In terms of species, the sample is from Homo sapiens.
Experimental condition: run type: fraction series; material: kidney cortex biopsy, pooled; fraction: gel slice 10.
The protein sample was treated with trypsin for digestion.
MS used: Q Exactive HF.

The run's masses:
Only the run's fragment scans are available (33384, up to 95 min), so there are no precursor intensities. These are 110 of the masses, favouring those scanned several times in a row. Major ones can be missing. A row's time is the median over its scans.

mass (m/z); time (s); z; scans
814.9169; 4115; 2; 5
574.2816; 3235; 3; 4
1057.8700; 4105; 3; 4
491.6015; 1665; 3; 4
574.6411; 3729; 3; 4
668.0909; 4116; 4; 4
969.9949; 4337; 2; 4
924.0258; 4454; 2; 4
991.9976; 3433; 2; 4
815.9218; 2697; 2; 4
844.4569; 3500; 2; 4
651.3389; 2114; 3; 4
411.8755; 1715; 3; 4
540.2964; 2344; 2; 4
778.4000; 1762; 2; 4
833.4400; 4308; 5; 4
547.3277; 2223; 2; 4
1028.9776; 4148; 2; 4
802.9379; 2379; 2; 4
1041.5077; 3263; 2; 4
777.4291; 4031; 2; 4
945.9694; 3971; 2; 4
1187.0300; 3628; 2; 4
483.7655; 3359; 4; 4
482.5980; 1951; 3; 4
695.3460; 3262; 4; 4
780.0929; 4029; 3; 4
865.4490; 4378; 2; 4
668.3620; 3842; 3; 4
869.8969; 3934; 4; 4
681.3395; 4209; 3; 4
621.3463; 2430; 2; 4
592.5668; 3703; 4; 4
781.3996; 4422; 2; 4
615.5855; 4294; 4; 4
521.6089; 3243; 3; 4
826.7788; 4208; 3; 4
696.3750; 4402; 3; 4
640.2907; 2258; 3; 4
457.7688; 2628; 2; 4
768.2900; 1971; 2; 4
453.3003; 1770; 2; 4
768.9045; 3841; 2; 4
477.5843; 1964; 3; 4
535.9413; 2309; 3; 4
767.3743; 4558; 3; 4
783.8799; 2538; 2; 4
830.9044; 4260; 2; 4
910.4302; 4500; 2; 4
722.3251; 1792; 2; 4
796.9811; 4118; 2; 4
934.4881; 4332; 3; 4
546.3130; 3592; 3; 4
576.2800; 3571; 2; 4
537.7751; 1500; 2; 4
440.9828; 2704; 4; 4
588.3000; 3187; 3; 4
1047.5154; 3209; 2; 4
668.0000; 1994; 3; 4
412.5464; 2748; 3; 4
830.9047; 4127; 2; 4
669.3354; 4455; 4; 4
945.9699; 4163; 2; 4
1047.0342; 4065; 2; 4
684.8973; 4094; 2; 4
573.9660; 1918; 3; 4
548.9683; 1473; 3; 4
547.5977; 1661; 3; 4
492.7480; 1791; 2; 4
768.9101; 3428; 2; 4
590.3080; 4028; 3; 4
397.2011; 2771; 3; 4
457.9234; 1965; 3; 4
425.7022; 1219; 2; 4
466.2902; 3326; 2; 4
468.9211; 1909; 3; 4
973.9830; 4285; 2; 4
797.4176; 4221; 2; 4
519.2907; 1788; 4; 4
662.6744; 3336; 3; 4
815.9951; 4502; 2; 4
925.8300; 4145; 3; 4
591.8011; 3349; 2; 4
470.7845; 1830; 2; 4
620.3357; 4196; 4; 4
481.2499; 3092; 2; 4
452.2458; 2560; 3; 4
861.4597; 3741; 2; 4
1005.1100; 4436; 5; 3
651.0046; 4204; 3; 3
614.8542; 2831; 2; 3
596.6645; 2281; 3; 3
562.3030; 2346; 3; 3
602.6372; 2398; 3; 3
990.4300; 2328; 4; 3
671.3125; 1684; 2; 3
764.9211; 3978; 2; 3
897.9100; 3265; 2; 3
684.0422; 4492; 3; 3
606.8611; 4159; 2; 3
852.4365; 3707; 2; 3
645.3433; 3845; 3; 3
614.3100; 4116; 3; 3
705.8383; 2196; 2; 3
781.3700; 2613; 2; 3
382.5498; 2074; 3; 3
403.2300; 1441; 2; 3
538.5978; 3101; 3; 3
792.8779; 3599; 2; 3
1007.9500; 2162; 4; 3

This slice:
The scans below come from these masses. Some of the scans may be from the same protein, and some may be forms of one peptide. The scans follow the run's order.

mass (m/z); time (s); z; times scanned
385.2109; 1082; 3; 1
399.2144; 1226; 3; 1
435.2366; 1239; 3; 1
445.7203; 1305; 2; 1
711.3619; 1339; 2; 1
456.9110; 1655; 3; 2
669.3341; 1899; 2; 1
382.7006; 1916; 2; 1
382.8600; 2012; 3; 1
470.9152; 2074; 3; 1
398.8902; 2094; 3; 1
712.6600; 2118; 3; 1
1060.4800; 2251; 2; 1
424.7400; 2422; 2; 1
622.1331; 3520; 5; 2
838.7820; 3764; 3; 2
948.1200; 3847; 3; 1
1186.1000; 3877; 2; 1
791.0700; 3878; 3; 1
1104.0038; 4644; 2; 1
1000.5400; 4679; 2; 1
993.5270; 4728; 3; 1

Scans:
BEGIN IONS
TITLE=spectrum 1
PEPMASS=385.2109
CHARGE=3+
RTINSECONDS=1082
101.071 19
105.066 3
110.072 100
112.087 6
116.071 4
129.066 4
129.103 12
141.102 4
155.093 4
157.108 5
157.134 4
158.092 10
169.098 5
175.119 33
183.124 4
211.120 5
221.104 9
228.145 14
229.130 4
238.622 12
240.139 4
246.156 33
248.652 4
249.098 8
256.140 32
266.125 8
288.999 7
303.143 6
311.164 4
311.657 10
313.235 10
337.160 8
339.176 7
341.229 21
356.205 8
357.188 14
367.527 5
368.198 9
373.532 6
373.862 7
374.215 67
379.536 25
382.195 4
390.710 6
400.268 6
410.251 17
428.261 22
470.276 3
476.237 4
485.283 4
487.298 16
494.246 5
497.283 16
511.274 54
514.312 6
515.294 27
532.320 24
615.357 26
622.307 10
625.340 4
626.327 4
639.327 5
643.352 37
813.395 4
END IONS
Explained peaks:
ion	m/z
Q immonium	101.07
H immonium	110.07
R-NH3 immonium	112.09
y1-H2O+	157.11
y1-NH3+	158.09
y1+	175.12
b2-NH3+	211.12
b2+	228.15
y2-NH3+	229.13
y2+	246.16
y4++	256.14
internal-QH	266.13
y5-NH3++	311.66
a3+	313.24
internal-HQA	337.16
b3+	341.23
y3-H2O+	356.21
y3-NH3+	357.19
y3+	374.22
precursor-NH3+++	379.54
b7-NH3++	382.20
b7++	390.71
a4+	400.27
b4-H2O+	410.25
b4+	428.26
a5+	487.30
y4-NH3+	494.25
b5-H2O+	497.28
y4+	511.27
b5+	515.29
a6+	615.36
y5-NH3+	622.31
b6-H2O+	625.34
b6-NH3+	626.33
y5+	639.33
b6+	643.35
y7+	813.40
Top hit: RALSSQHQAR
Certainty: 0.99
Runners-up: none
Source protein: Endoplasmic reticulum chaperone BiP (HSPA5, P11021)

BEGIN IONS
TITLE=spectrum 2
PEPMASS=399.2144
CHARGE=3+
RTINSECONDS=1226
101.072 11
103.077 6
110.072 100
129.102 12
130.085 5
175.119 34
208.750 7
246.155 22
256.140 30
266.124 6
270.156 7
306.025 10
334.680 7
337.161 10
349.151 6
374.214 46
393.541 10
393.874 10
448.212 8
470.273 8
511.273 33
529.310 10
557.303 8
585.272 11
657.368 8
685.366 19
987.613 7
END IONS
Relative to scan 1, the neutral mass is about 42.01 Da heavier. Shared peaks include scan 1's y1+, y2+, y3+, y4+ and y4++. Moved by the same mass: that scan's b2+ to 270.16, b4+ to 470.27, b5+ to 557.30, b6+ to 685.37.
Explained peaks:
ion	m/z
Q immonium	101.07
H immonium	110.07
y1+	175.12
y2+	246.16
y4++	256.14
internal-QH	266.12
b2+	270.16
internal-HQA	337.16
y3+	374.21
precursor-NH3+++	393.54
precursor-NH3+++ iso1	393.87
b4+	470.27
y4+	511.27
a5+	529.31
b5+	557.30
a6+	657.37
b6+	685.37
Top hit: (+42.01)-RALSSQHQAR
Certainty: 0.85
Runners-up: none of these (confidence 0.15)
Source protein: Endoplasmic reticulum chaperone BiP (HSPA5, P11021)

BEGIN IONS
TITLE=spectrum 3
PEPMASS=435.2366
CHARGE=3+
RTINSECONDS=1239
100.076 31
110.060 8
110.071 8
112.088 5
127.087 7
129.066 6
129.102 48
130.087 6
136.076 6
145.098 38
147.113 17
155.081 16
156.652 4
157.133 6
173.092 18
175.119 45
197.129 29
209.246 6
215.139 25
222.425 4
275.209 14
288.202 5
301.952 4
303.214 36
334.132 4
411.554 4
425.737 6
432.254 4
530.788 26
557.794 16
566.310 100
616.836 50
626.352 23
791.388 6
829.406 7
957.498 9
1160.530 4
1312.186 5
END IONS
Explained peaks:
ion	m/z
R-NH3 immonium	112.09
a2+	145.10
b2-H2O+	155.08
b2+	173.09
y1+	175.12
y2+	303.21
y3+	432.25
y8++	530.79
y9-NH3++	557.79
y9++	566.31
y10++	616.84
y6+	791.39
Top hit: ATAIRTEEEKR
Certainty: 0.99
Runners-up: none
Source protein: Merlin (NF2, P35240)

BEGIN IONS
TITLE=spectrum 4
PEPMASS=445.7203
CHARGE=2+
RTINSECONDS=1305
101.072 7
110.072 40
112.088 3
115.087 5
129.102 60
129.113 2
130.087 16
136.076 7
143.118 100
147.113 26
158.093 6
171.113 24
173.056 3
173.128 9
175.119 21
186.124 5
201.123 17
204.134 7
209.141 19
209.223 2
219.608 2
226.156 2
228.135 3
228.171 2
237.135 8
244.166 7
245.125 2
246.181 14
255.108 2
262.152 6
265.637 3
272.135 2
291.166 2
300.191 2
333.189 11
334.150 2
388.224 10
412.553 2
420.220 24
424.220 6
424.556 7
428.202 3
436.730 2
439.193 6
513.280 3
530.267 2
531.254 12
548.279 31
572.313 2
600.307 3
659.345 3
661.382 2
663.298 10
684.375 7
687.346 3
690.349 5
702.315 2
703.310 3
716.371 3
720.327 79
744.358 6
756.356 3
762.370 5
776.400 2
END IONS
Explained peaks:
ion	m/z
Q immonium	101.07
R-NH3 immonium	112.09
R immonium	129.11
a2+	143.12
y1-NH3+	158.09
b2+	171.11
internal-GD	173.06
y1+	175.12
b3+	228.14
y2-NH3+	245.13
y2+	262.15
y5-H2O++	265.64
y3+	333.19
y4+	420.22
y5-H2O+	530.27
y5-NH3+	531.25
y5+	548.28
y7-H2O+	702.32
y7+	720.33
Top hit: GLGDQSASR
Certainty: 0.99
Runners-up: none
Source protein: Sorbin and SH3 domain-containing protein 2 (SORBS2, O94875)

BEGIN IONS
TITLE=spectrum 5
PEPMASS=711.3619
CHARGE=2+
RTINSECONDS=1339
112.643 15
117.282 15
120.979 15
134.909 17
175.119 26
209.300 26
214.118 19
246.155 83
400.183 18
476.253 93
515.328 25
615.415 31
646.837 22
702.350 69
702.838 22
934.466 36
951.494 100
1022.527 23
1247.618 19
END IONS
Explained peaks:
ion	m/z
y1+	175.12
internal-AAA	214.12
y2+	246.16
b5+	400.18
y8++	476.25
y13++	646.84
precursor-H2O++	702.35
precursor-NH3++	702.84
y8-NH3+	934.47
y8+	951.49
y9+	1022.53
Top hit: EGAAAAPPPEREAR
Certainty: 0.90
Runners-up: none
Source protein: Endoplasmic reticulum metallopeptidase 1 (ERMP1, Q7Z2K6)

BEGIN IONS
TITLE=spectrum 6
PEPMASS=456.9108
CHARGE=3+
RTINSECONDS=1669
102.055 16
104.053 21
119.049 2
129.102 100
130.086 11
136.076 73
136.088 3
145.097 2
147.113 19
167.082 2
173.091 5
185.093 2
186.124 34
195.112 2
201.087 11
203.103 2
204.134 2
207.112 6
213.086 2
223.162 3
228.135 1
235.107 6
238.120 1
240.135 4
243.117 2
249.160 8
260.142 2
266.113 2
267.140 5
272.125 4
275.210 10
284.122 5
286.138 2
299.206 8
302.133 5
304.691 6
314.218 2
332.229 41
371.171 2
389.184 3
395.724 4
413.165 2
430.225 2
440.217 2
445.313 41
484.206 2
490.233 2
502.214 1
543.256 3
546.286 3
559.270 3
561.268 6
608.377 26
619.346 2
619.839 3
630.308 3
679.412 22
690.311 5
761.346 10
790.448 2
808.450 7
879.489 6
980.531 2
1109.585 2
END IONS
Explained peaks:
ion	m/z
E immonium	102.06
M immonium	104.05
y1-H2O+	129.10
y1-NH3+	130.09
Y immonium	136.08
internal-TA-CO	145.10
y1+	147.11
internal-TA	173.09
internal-GK	186.12
internal-AE	201.09
internal-AY-CO	207.11
y4++	223.16
internal-AY	235.11
b2-NH3+	243.12
b2+	260.14
internal-AEA	272.13
y2+	275.21
internal-ETA-H2O	284.12
internal-LGK	299.21
internal-ETA	302.13
y5++	304.69
y3-H2O+	314.22
y3+	332.23
b3-H2O+	371.17
b3+	389.18
y7-H2O++	395.72
y4+	445.31
b4+	490.23
b5-H2O+	543.26
y10-H2O++	546.29
b5+	561.27
y5+	608.38
y11++	619.35
y6+	679.41
b6+	690.31
b7+	761.35
y7-H2O+	790.45
y7+	808.45
y8+	879.49
y9+	980.53
y10+	1109.59
Top hit: MKETAEAYLGKK
Certainty: 0.99
Runners-up: none
Source protein: Endoplasmic reticulum chaperone BiP (HSPA5, P11021)

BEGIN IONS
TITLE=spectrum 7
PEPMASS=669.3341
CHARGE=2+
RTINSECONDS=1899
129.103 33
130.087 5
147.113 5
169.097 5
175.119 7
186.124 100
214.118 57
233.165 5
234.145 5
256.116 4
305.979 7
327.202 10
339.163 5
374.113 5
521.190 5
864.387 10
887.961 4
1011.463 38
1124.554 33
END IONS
Explained peaks:
ion	m/z
y1-H2O+	129.10
y1-NH3+	130.09
y1+	147.11
a2+	186.12
b2+	214.12
y2+	234.15
b3+	327.20
internal-FEDE	521.19
y7+	864.39
y8+	1011.46
y9+	1124.55
Top hit: NVIFEDEEKSK
Certainty: 0.99
Runners-up: none
Source protein: ADP-ribosylation factor-binding protein GGA1 (GGA1, Q9UJY5)

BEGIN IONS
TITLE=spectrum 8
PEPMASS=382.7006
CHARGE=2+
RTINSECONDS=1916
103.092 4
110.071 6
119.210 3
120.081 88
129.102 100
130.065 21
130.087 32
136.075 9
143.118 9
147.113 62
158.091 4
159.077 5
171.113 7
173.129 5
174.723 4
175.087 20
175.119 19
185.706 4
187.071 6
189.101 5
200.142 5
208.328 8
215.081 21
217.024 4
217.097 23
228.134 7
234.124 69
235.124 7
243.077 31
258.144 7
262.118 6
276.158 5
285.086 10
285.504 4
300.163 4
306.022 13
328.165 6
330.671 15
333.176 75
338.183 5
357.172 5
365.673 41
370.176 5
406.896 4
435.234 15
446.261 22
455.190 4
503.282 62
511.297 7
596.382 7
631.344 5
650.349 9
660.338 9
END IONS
Explained peaks:
ion	m/z
F immonium	120.08
y1-H2O+	129.10
y1-NH3+	130.09
internal-GI-CO	143.12
y1+	147.11
internal-GE-CO	159.08
internal-GI	171.11
internal-GE	187.07
internal-GIG	228.13
a2+	234.12
y2-H2O+	258.14
b2+	262.12
y2+	276.16
y3+	333.18
y4+	446.26
y5+	503.28
y6+	650.35
Top hit: NFGIGEK
Certainty: 0.99
Runners-up: none
Source protein: Solute carrier family 13 member 2 (SLC13A2, Q13183)

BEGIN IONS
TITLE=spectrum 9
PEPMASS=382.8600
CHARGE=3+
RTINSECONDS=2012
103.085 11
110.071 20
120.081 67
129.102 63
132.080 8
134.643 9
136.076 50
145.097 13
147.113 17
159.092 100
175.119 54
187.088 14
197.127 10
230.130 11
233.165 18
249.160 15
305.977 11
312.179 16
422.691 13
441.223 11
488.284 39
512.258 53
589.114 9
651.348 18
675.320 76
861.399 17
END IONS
Explained peaks:
ion	m/z
H immonium	110.07
Y immonium	136.08
W immonium	159.09
y1+	175.12
b2-H2O+	197.13
y2+	312.18
y6-NH3++	422.69
y3+	441.22
y4+	512.26
y5+	675.32
y6+	861.40
Top hit: ITAWYAEHR
Certainty: 0.95
Runners-up: none
Source protein: Merlin (NF2, P35240)

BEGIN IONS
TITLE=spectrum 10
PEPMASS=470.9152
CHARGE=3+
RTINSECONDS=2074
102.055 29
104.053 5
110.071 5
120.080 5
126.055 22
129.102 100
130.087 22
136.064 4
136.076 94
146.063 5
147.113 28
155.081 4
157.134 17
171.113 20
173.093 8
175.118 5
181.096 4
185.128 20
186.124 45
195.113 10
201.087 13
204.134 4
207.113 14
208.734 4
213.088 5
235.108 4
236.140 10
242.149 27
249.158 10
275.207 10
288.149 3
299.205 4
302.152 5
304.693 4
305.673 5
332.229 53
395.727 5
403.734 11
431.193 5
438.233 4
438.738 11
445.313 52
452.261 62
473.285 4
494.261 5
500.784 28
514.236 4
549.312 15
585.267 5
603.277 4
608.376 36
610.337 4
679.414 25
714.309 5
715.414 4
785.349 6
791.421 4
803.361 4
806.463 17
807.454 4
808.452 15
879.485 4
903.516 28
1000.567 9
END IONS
Relative to scan 6, this peptide measures about 42.01 Da heavier. The peaks in common include scan 6's y2+, y3+, y4+, y5+, y5++, y6+, y7+ and y8+. Moved by the same mass: scan 6's b2+ to 302.15, b3+ to 431.19, b5+ to 603.28, b7+ to 803.36.
Explained peaks:
ion	m/z
E immonium	102.06
M immonium	104.05
y1-H2O+	129.10
y1-NH3+	130.09
Y immonium	136.08
a1+	146.06
y1+	147.11
internal-TA-H2O	155.08
internal-LG	171.11
internal-TA	173.09
internal-GK	186.12
internal-AE	201.09
internal-AY-CO	207.11
internal-AY	235.11
y2+	275.21
internal-LGK	299.21
b2+	302.15
y5++	304.69
y3+	332.23
y7-H2O++	395.73
b3+	431.19
y4+	445.31
b4-H2O+	514.24
b5-H2O+	585.27
b5+	603.28
y5+	608.38
y11-H2O++	610.34
y6+	679.41
b6-H2O+	714.31
b7-H2O+	785.35
y7-NH3+	791.42
b7+	803.36
y7+	808.45
y8+	879.49
Top hit: (+26.02)-M(+15.99)KETAEAYLGKK
Certainty: 0.90
Runners-up: none
Source protein: Endoplasmic reticulum chaperone BiP (HSPA5, P11021)

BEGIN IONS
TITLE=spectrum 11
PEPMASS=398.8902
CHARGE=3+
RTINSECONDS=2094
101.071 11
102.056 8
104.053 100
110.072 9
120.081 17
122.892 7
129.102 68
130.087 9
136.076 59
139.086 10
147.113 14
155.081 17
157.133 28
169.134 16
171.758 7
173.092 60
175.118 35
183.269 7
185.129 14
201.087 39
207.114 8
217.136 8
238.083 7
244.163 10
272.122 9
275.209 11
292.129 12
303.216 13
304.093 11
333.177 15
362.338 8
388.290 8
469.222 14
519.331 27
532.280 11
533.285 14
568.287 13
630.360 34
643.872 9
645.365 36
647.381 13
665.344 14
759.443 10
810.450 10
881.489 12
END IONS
Explained peaks:
ion	m/z
Q immonium	101.07
E immonium	102.06
M immonium	104.05
y1-H2O+	129.10
y1-NH3+	130.09
Y immonium	136.08
y1+	147.11
a2+	157.13
internal-AE-CO	173.09
b2+	185.13
internal-AE	201.09
internal-AEA	272.12
y2+	275.21
internal-YQ	292.13
y3+	388.29
y4+	519.33
y9-H2O++	532.28
y5-NH3+	630.36
y5+	647.38
y6+	810.45
y7+	881.49
Top hit: IAEAYQMLKK
Certainty: 0.99
Runners-up: none
Source protein: ADP-ribosylation factor-binding protein GGA1 (GGA1, Q9UJY5)

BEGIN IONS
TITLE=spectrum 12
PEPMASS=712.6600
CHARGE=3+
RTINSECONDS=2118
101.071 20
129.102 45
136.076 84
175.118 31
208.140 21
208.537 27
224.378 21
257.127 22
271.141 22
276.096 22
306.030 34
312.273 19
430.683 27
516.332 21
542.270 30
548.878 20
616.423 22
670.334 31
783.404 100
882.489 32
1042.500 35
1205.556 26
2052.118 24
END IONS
Explained peaks:
ion	m/z
Q immonium	101.07
Y immonium	136.08
y1+	175.12
b2+	276.10
y4+	542.27
y5+	670.33
y6+	783.40
y7+	882.49
y8+	1042.50
y9+	1205.56
Top hit: M(+15.99)QEQQQAAYC(+57.02)VIQTEHR
Certainty: 0.99
Runners-up: none
Source protein: Solute carrier family 13 member 2 (SLC13A2, Q13183)

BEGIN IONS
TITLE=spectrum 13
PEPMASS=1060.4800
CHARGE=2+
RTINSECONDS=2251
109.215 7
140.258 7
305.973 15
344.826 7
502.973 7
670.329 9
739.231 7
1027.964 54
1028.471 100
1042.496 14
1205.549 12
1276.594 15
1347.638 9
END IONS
Explained peaks:
ion	m/z
y5+	670.33
y8+	1042.50
y10+	1276.59
y11+	1347.64
Top hit: MQEQQQAAYC(+57.02)VIQTEHR
Certainty: 0.90
Runners-up: none
Source protein: Solute carrier family 13 member 2 (SLC13A2, Q13183)

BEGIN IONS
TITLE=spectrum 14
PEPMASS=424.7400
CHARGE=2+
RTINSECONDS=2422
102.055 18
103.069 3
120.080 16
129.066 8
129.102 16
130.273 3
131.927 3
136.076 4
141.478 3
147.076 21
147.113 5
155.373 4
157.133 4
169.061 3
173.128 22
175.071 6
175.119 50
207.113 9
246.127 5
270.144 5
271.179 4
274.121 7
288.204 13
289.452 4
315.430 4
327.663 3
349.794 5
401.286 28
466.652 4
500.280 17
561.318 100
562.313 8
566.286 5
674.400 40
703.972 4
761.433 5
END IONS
Explained peaks:
ion	m/z
a2+	147.08
b2+	175.07
y1+	175.12
internal-IC(+57.02)-CO	246.13
b3-H2O+	270.14
y2-NH3+	271.18
internal-IC(+57.02)	274.12
y2+	288.20
y3+	401.29
y4+	561.32
y5+	674.40
y6+	761.43
Top hit: SSIC(+57.02)LLR
Certainty: 0.90
Runners-up: none
Source protein: Cell division cycle protein 16 homolog (CDC16, Q13042) (or a close relative)

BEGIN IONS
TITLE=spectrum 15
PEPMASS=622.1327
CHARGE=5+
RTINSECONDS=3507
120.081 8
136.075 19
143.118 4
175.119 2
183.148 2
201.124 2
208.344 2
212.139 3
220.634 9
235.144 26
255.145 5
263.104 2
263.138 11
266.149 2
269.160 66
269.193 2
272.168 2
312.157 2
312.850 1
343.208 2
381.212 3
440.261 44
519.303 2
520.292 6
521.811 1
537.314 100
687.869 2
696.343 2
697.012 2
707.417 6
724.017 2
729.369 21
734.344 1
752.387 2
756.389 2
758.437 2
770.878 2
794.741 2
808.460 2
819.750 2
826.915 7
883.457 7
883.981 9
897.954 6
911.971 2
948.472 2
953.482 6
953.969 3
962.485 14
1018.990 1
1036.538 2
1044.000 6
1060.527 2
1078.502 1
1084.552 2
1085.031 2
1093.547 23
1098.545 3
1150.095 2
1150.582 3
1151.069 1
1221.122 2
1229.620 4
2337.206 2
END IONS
Explained peaks:
ion	m/z
F immonium	120.08
Y immonium	136.08
y1+	175.12
y4++	220.63
a2+	235.14
y2-NH3+	255.15
internal-FD	263.10
b2+	263.14
internal-PPA	266.15
y5++	269.16
y2+	272.17
y3+	343.21
y4+	440.26
y5-NH3+	520.29
y5+	537.31
y7+	707.42
b19+++	729.37
b6+	734.34
y8+	808.46
b22+++	819.75
b14++	826.92
b15++	883.46
b16++	911.97
b17-H2O++	953.48
b17++	962.49
b19-H2O++	1084.55
b19-NH3++	1085.03
b19++	1093.55
b20++	1150.10
Top hit: VYEGERPLTKDNHLLGTFDLTGIPPAPR
Certainty: 0.99
Runners-up: none
Source protein: Endoplasmic reticulum chaperone BiP (HSPA5, P11021)

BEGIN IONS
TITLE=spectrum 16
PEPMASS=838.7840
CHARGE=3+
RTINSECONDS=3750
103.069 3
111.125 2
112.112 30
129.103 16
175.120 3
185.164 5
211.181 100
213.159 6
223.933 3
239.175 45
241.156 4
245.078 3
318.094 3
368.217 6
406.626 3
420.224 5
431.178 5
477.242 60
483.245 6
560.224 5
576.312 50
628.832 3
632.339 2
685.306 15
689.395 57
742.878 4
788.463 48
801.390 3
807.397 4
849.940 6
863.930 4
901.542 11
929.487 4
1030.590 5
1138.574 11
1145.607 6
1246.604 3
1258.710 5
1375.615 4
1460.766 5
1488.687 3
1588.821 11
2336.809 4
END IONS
Explained peaks:
ion	m/z
y1+	175.12
internal-IV-CO	185.16
a2+	211.18
internal-IV	213.16
b2+	239.18
internal-ED	245.08
internal-DSD	318.09
b3+	368.22
y4+	420.22
internal-DSDL	431.18
y5+	477.24
b4+	483.25
y6+	576.31
b11++	628.83
b6+	685.31
y7+	689.40
b13++	742.88
y8+	788.46
b14++	807.40
b15++	863.93
y9+	901.54
y10+	1030.59
y21++	1138.57
y11+	1145.61
y12+	1258.71
y14+	1460.77
Top hit: (+26.02)-VLEDSDLKKSDIDEIVLVGGSTR
Certainty: 0.90
Runners-up: none
Source protein: Endoplasmic reticulum chaperone BiP (HSPA5, P11021)

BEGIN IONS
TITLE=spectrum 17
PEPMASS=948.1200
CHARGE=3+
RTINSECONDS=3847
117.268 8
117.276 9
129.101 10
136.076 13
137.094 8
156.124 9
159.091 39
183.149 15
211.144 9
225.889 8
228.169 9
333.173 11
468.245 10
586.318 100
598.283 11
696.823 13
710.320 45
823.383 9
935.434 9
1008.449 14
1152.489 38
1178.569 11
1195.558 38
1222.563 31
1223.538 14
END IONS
Explained peaks:
ion	m/z
y1-H2O+	129.10
Y immonium	136.08
W immonium	159.09
internal-PL-CO	183.15
internal-PL	211.14
y3+	333.17
y6+	586.32
b5+	710.32
y9+	935.43
b8+	1008.45
y11+	1152.49
b10+	1222.56
y12+	1223.54
Top hit: NREFYPSNLTPLWAGC(+57.02)FSDPGVADK isolated at M+1
Certainty: 0.90
Runners-up: none
Source protein: Trehalase (TREH, O43280)

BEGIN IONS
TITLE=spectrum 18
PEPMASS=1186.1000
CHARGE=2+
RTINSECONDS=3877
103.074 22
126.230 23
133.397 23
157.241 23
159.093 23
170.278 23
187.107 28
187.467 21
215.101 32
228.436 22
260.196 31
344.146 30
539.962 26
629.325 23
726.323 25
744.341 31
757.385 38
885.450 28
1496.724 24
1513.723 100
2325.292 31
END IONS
Explained peaks:
ion	m/z
W immonium	159.09
a2+	187.11
b2+	215.10
y2+	260.20
b3+	344.15
y5-NH3+	629.33
b7-H2O+	726.32
b7+	744.34
y13++	757.39
y13-NH3+	1496.72
Top hit: DVELADTLPEGDREALWAELK isolated at M+1
Certainty: 0.90
Runners-up: none
Source protein: Trehalase (TREH, O43280)

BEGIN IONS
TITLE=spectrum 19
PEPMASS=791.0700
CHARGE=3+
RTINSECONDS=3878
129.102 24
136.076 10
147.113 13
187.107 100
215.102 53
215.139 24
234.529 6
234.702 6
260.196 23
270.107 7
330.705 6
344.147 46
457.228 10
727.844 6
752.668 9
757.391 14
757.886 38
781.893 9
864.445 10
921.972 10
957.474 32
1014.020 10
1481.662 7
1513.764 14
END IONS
Explained peaks:
ion	m/z
y1-H2O+	129.10
y1+	147.11
a2+	187.11
b2+	215.10
internal-TL	215.14
y2+	260.20
b3+	344.15
b4+	457.23
y13++	757.39
y13++ iso1	757.89
y15++	864.45
y16++	921.97
y17++	957.47
y18++	1014.02
y13+	1513.76
Top hit: DVELADTLPEGDREALWAELK isolated at M+1
Certainty: 0.90
Runners-up: none
Source protein: Trehalase (TREH, O43280)

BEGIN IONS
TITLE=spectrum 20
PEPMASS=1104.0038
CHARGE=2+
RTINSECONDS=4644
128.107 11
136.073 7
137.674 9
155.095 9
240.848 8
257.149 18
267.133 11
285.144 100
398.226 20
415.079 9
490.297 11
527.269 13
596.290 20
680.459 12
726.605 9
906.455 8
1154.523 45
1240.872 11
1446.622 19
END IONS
Explained peaks:
ion	m/z
a1+	128.11
Y immonium	136.07
a2+	257.15
b2-H2O+	267.13
b2+	285.14
b3+	398.23
y4+	490.30
b4+	527.27
b5-H2O+	596.29
y10+	1154.52
y12+	1446.62
Top hit: (+42.01)-IEIESFYEGEDFSETLTR
Certainty: 0.40
Runners-up: none of these (confidence 0.60)
Source protein: Endoplasmic reticulum chaperone BiP (HSPA5, P11021), if the peptide is right

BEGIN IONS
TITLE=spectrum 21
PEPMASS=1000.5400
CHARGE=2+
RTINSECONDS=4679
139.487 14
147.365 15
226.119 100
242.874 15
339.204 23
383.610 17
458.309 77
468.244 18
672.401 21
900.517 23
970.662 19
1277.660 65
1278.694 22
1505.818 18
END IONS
Explained peaks:
ion	m/z
internal-PQ	226.12
internal-PQI	339.20
y4+	458.31
internal-PQIE	468.24
y6+	672.40
y8+	900.52
y11+	1277.66
Top hit: GVPQIEVTFEIDVN(+0.98)GILR
Certainty: 0.60
Runners-up: none of these (confidence 0.40)
Source protein: Endoplasmic reticulum chaperone BiP (HSPA5, P11021), if the peptide is right

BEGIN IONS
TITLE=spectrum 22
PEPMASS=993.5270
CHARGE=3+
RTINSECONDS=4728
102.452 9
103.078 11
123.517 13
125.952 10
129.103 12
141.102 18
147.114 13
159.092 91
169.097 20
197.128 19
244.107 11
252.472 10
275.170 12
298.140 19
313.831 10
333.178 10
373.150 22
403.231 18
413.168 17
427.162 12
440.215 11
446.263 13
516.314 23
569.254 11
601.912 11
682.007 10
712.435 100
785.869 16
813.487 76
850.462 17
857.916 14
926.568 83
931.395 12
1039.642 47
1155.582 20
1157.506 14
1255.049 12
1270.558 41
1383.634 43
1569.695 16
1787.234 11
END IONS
Explained peaks:
ion	m/z
y1-H2O+	129.10
y1+	147.11
W immonium	159.09
internal-PV	197.13
internal-WG	244.11
y3+	275.17
internal-WGE	373.15
y4+	403.23
y5+	516.31
y7+	712.44
y8+	813.49
y9+	926.57
y10+	1039.64
b10+	1157.51
b11+	1270.56
b12+	1383.63
Top hit: DSSTWTVDHQLLWGEALLITPVLQAGK
Certainty: 0.90
Runners-up: none
Source protein: Lysosomal alpha-glucosidase (GAA, P10253)
Probably mixed in: VGDPAEDFGTFFSAVIDAK, charge 2, m/z 993.48; its peaks: y3+ 333.18, b5+ 440.22, y4+ 446.26, b6+ 569.25, y8+ 850.46

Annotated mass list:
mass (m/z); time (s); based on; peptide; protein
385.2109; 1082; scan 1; RALSSQHQAR; HSPA5
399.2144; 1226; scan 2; (+42.01)-RALSSQHQAR; HSPA5
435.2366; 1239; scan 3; ATAIRTEEEKR; NF2
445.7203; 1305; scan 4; GLGDQSASR; SORBS2
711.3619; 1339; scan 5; EGAAAAPPPEREAR; ERMP1
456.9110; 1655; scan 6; MKETAEAYLGKK; HSPA5
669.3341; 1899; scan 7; NVIFEDEEKSK; GGA1
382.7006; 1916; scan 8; NFGIGEK; SLC13A2
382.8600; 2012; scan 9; ITAWYAEHR; NF2
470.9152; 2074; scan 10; (+26.02)-M(+15.99)KETAEAYLGKK; HSPA5
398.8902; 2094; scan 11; IAEAYQMLKK; GGA1
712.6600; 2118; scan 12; M(+15.99)QEQQQAAYC(+57.02)VIQTEHR; SLC13A2
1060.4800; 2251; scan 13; MQEQQQAAYC(+57.02)VIQTEHR; SLC13A2
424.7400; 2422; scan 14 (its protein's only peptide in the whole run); SSIC(+57.02)LLR; CDC16 (or a close relative) (rests on one peptide)
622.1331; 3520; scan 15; VYEGERPLTKDNHLLGTFDLTGIPPAPR; HSPA5
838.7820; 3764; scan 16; (+26.02)-VLEDSDLKKSDIDEIVLVGGSTR; HSPA5
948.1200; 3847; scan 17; NREFYPSNLTPLWAGC(+57.02)FSDPGVADK isolated at M+1; TREH
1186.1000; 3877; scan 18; DVELADTLPEGDREALWAELK isolated at M+1; TREH
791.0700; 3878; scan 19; DVELADTLPEGDREALWAELK isolated at M+1; TREH
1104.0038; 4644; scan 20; (+42.01)-IEIESFYEGEDFSETLTR (only a guess); HSPA5, if the peptide is right
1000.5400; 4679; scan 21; GVPQIEVTFEIDVN(+0.98)GILR (uncertain); HSPA5, if the peptide is right
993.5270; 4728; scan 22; DSSTWTVDHQLLWGEALLITPVLQAGK; GAA

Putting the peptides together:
- Scans 1, 2, 6, 10, 15 and 16: 4 peptides of Endoplasmic reticulum chaperone BiP (HSPA5, P11021). These scans cover residues 153-164, 297-306, 345-367 and 465-492 of its 654 residues. Scans 20 and 21 may belong here too.
- Scans 3 and 9: 2 peptides of Merlin (NF2, P35240). These scans cover residues 188-196 and 414-424 of its 595 residues.
- Scans 7 and 11: 2 peptides of ADP-ribosylation factor-binding protein GGA1 (GGA1, Q9UJY5). These scans cover residues 132-141 and 166-176 of its 639 residues.
- Scans 8, 12 and 13: 2 peptides of Solute carrier family 13 member 2 (SLC13A2, Q13183). These scans cover residues 297-320 of its 592 residues.
- Scans 17, 18 and 19: 2 peptides of Trehalase (TREH, O43280). These scans cover residues 293-313 and 410-434 of its 583 residues.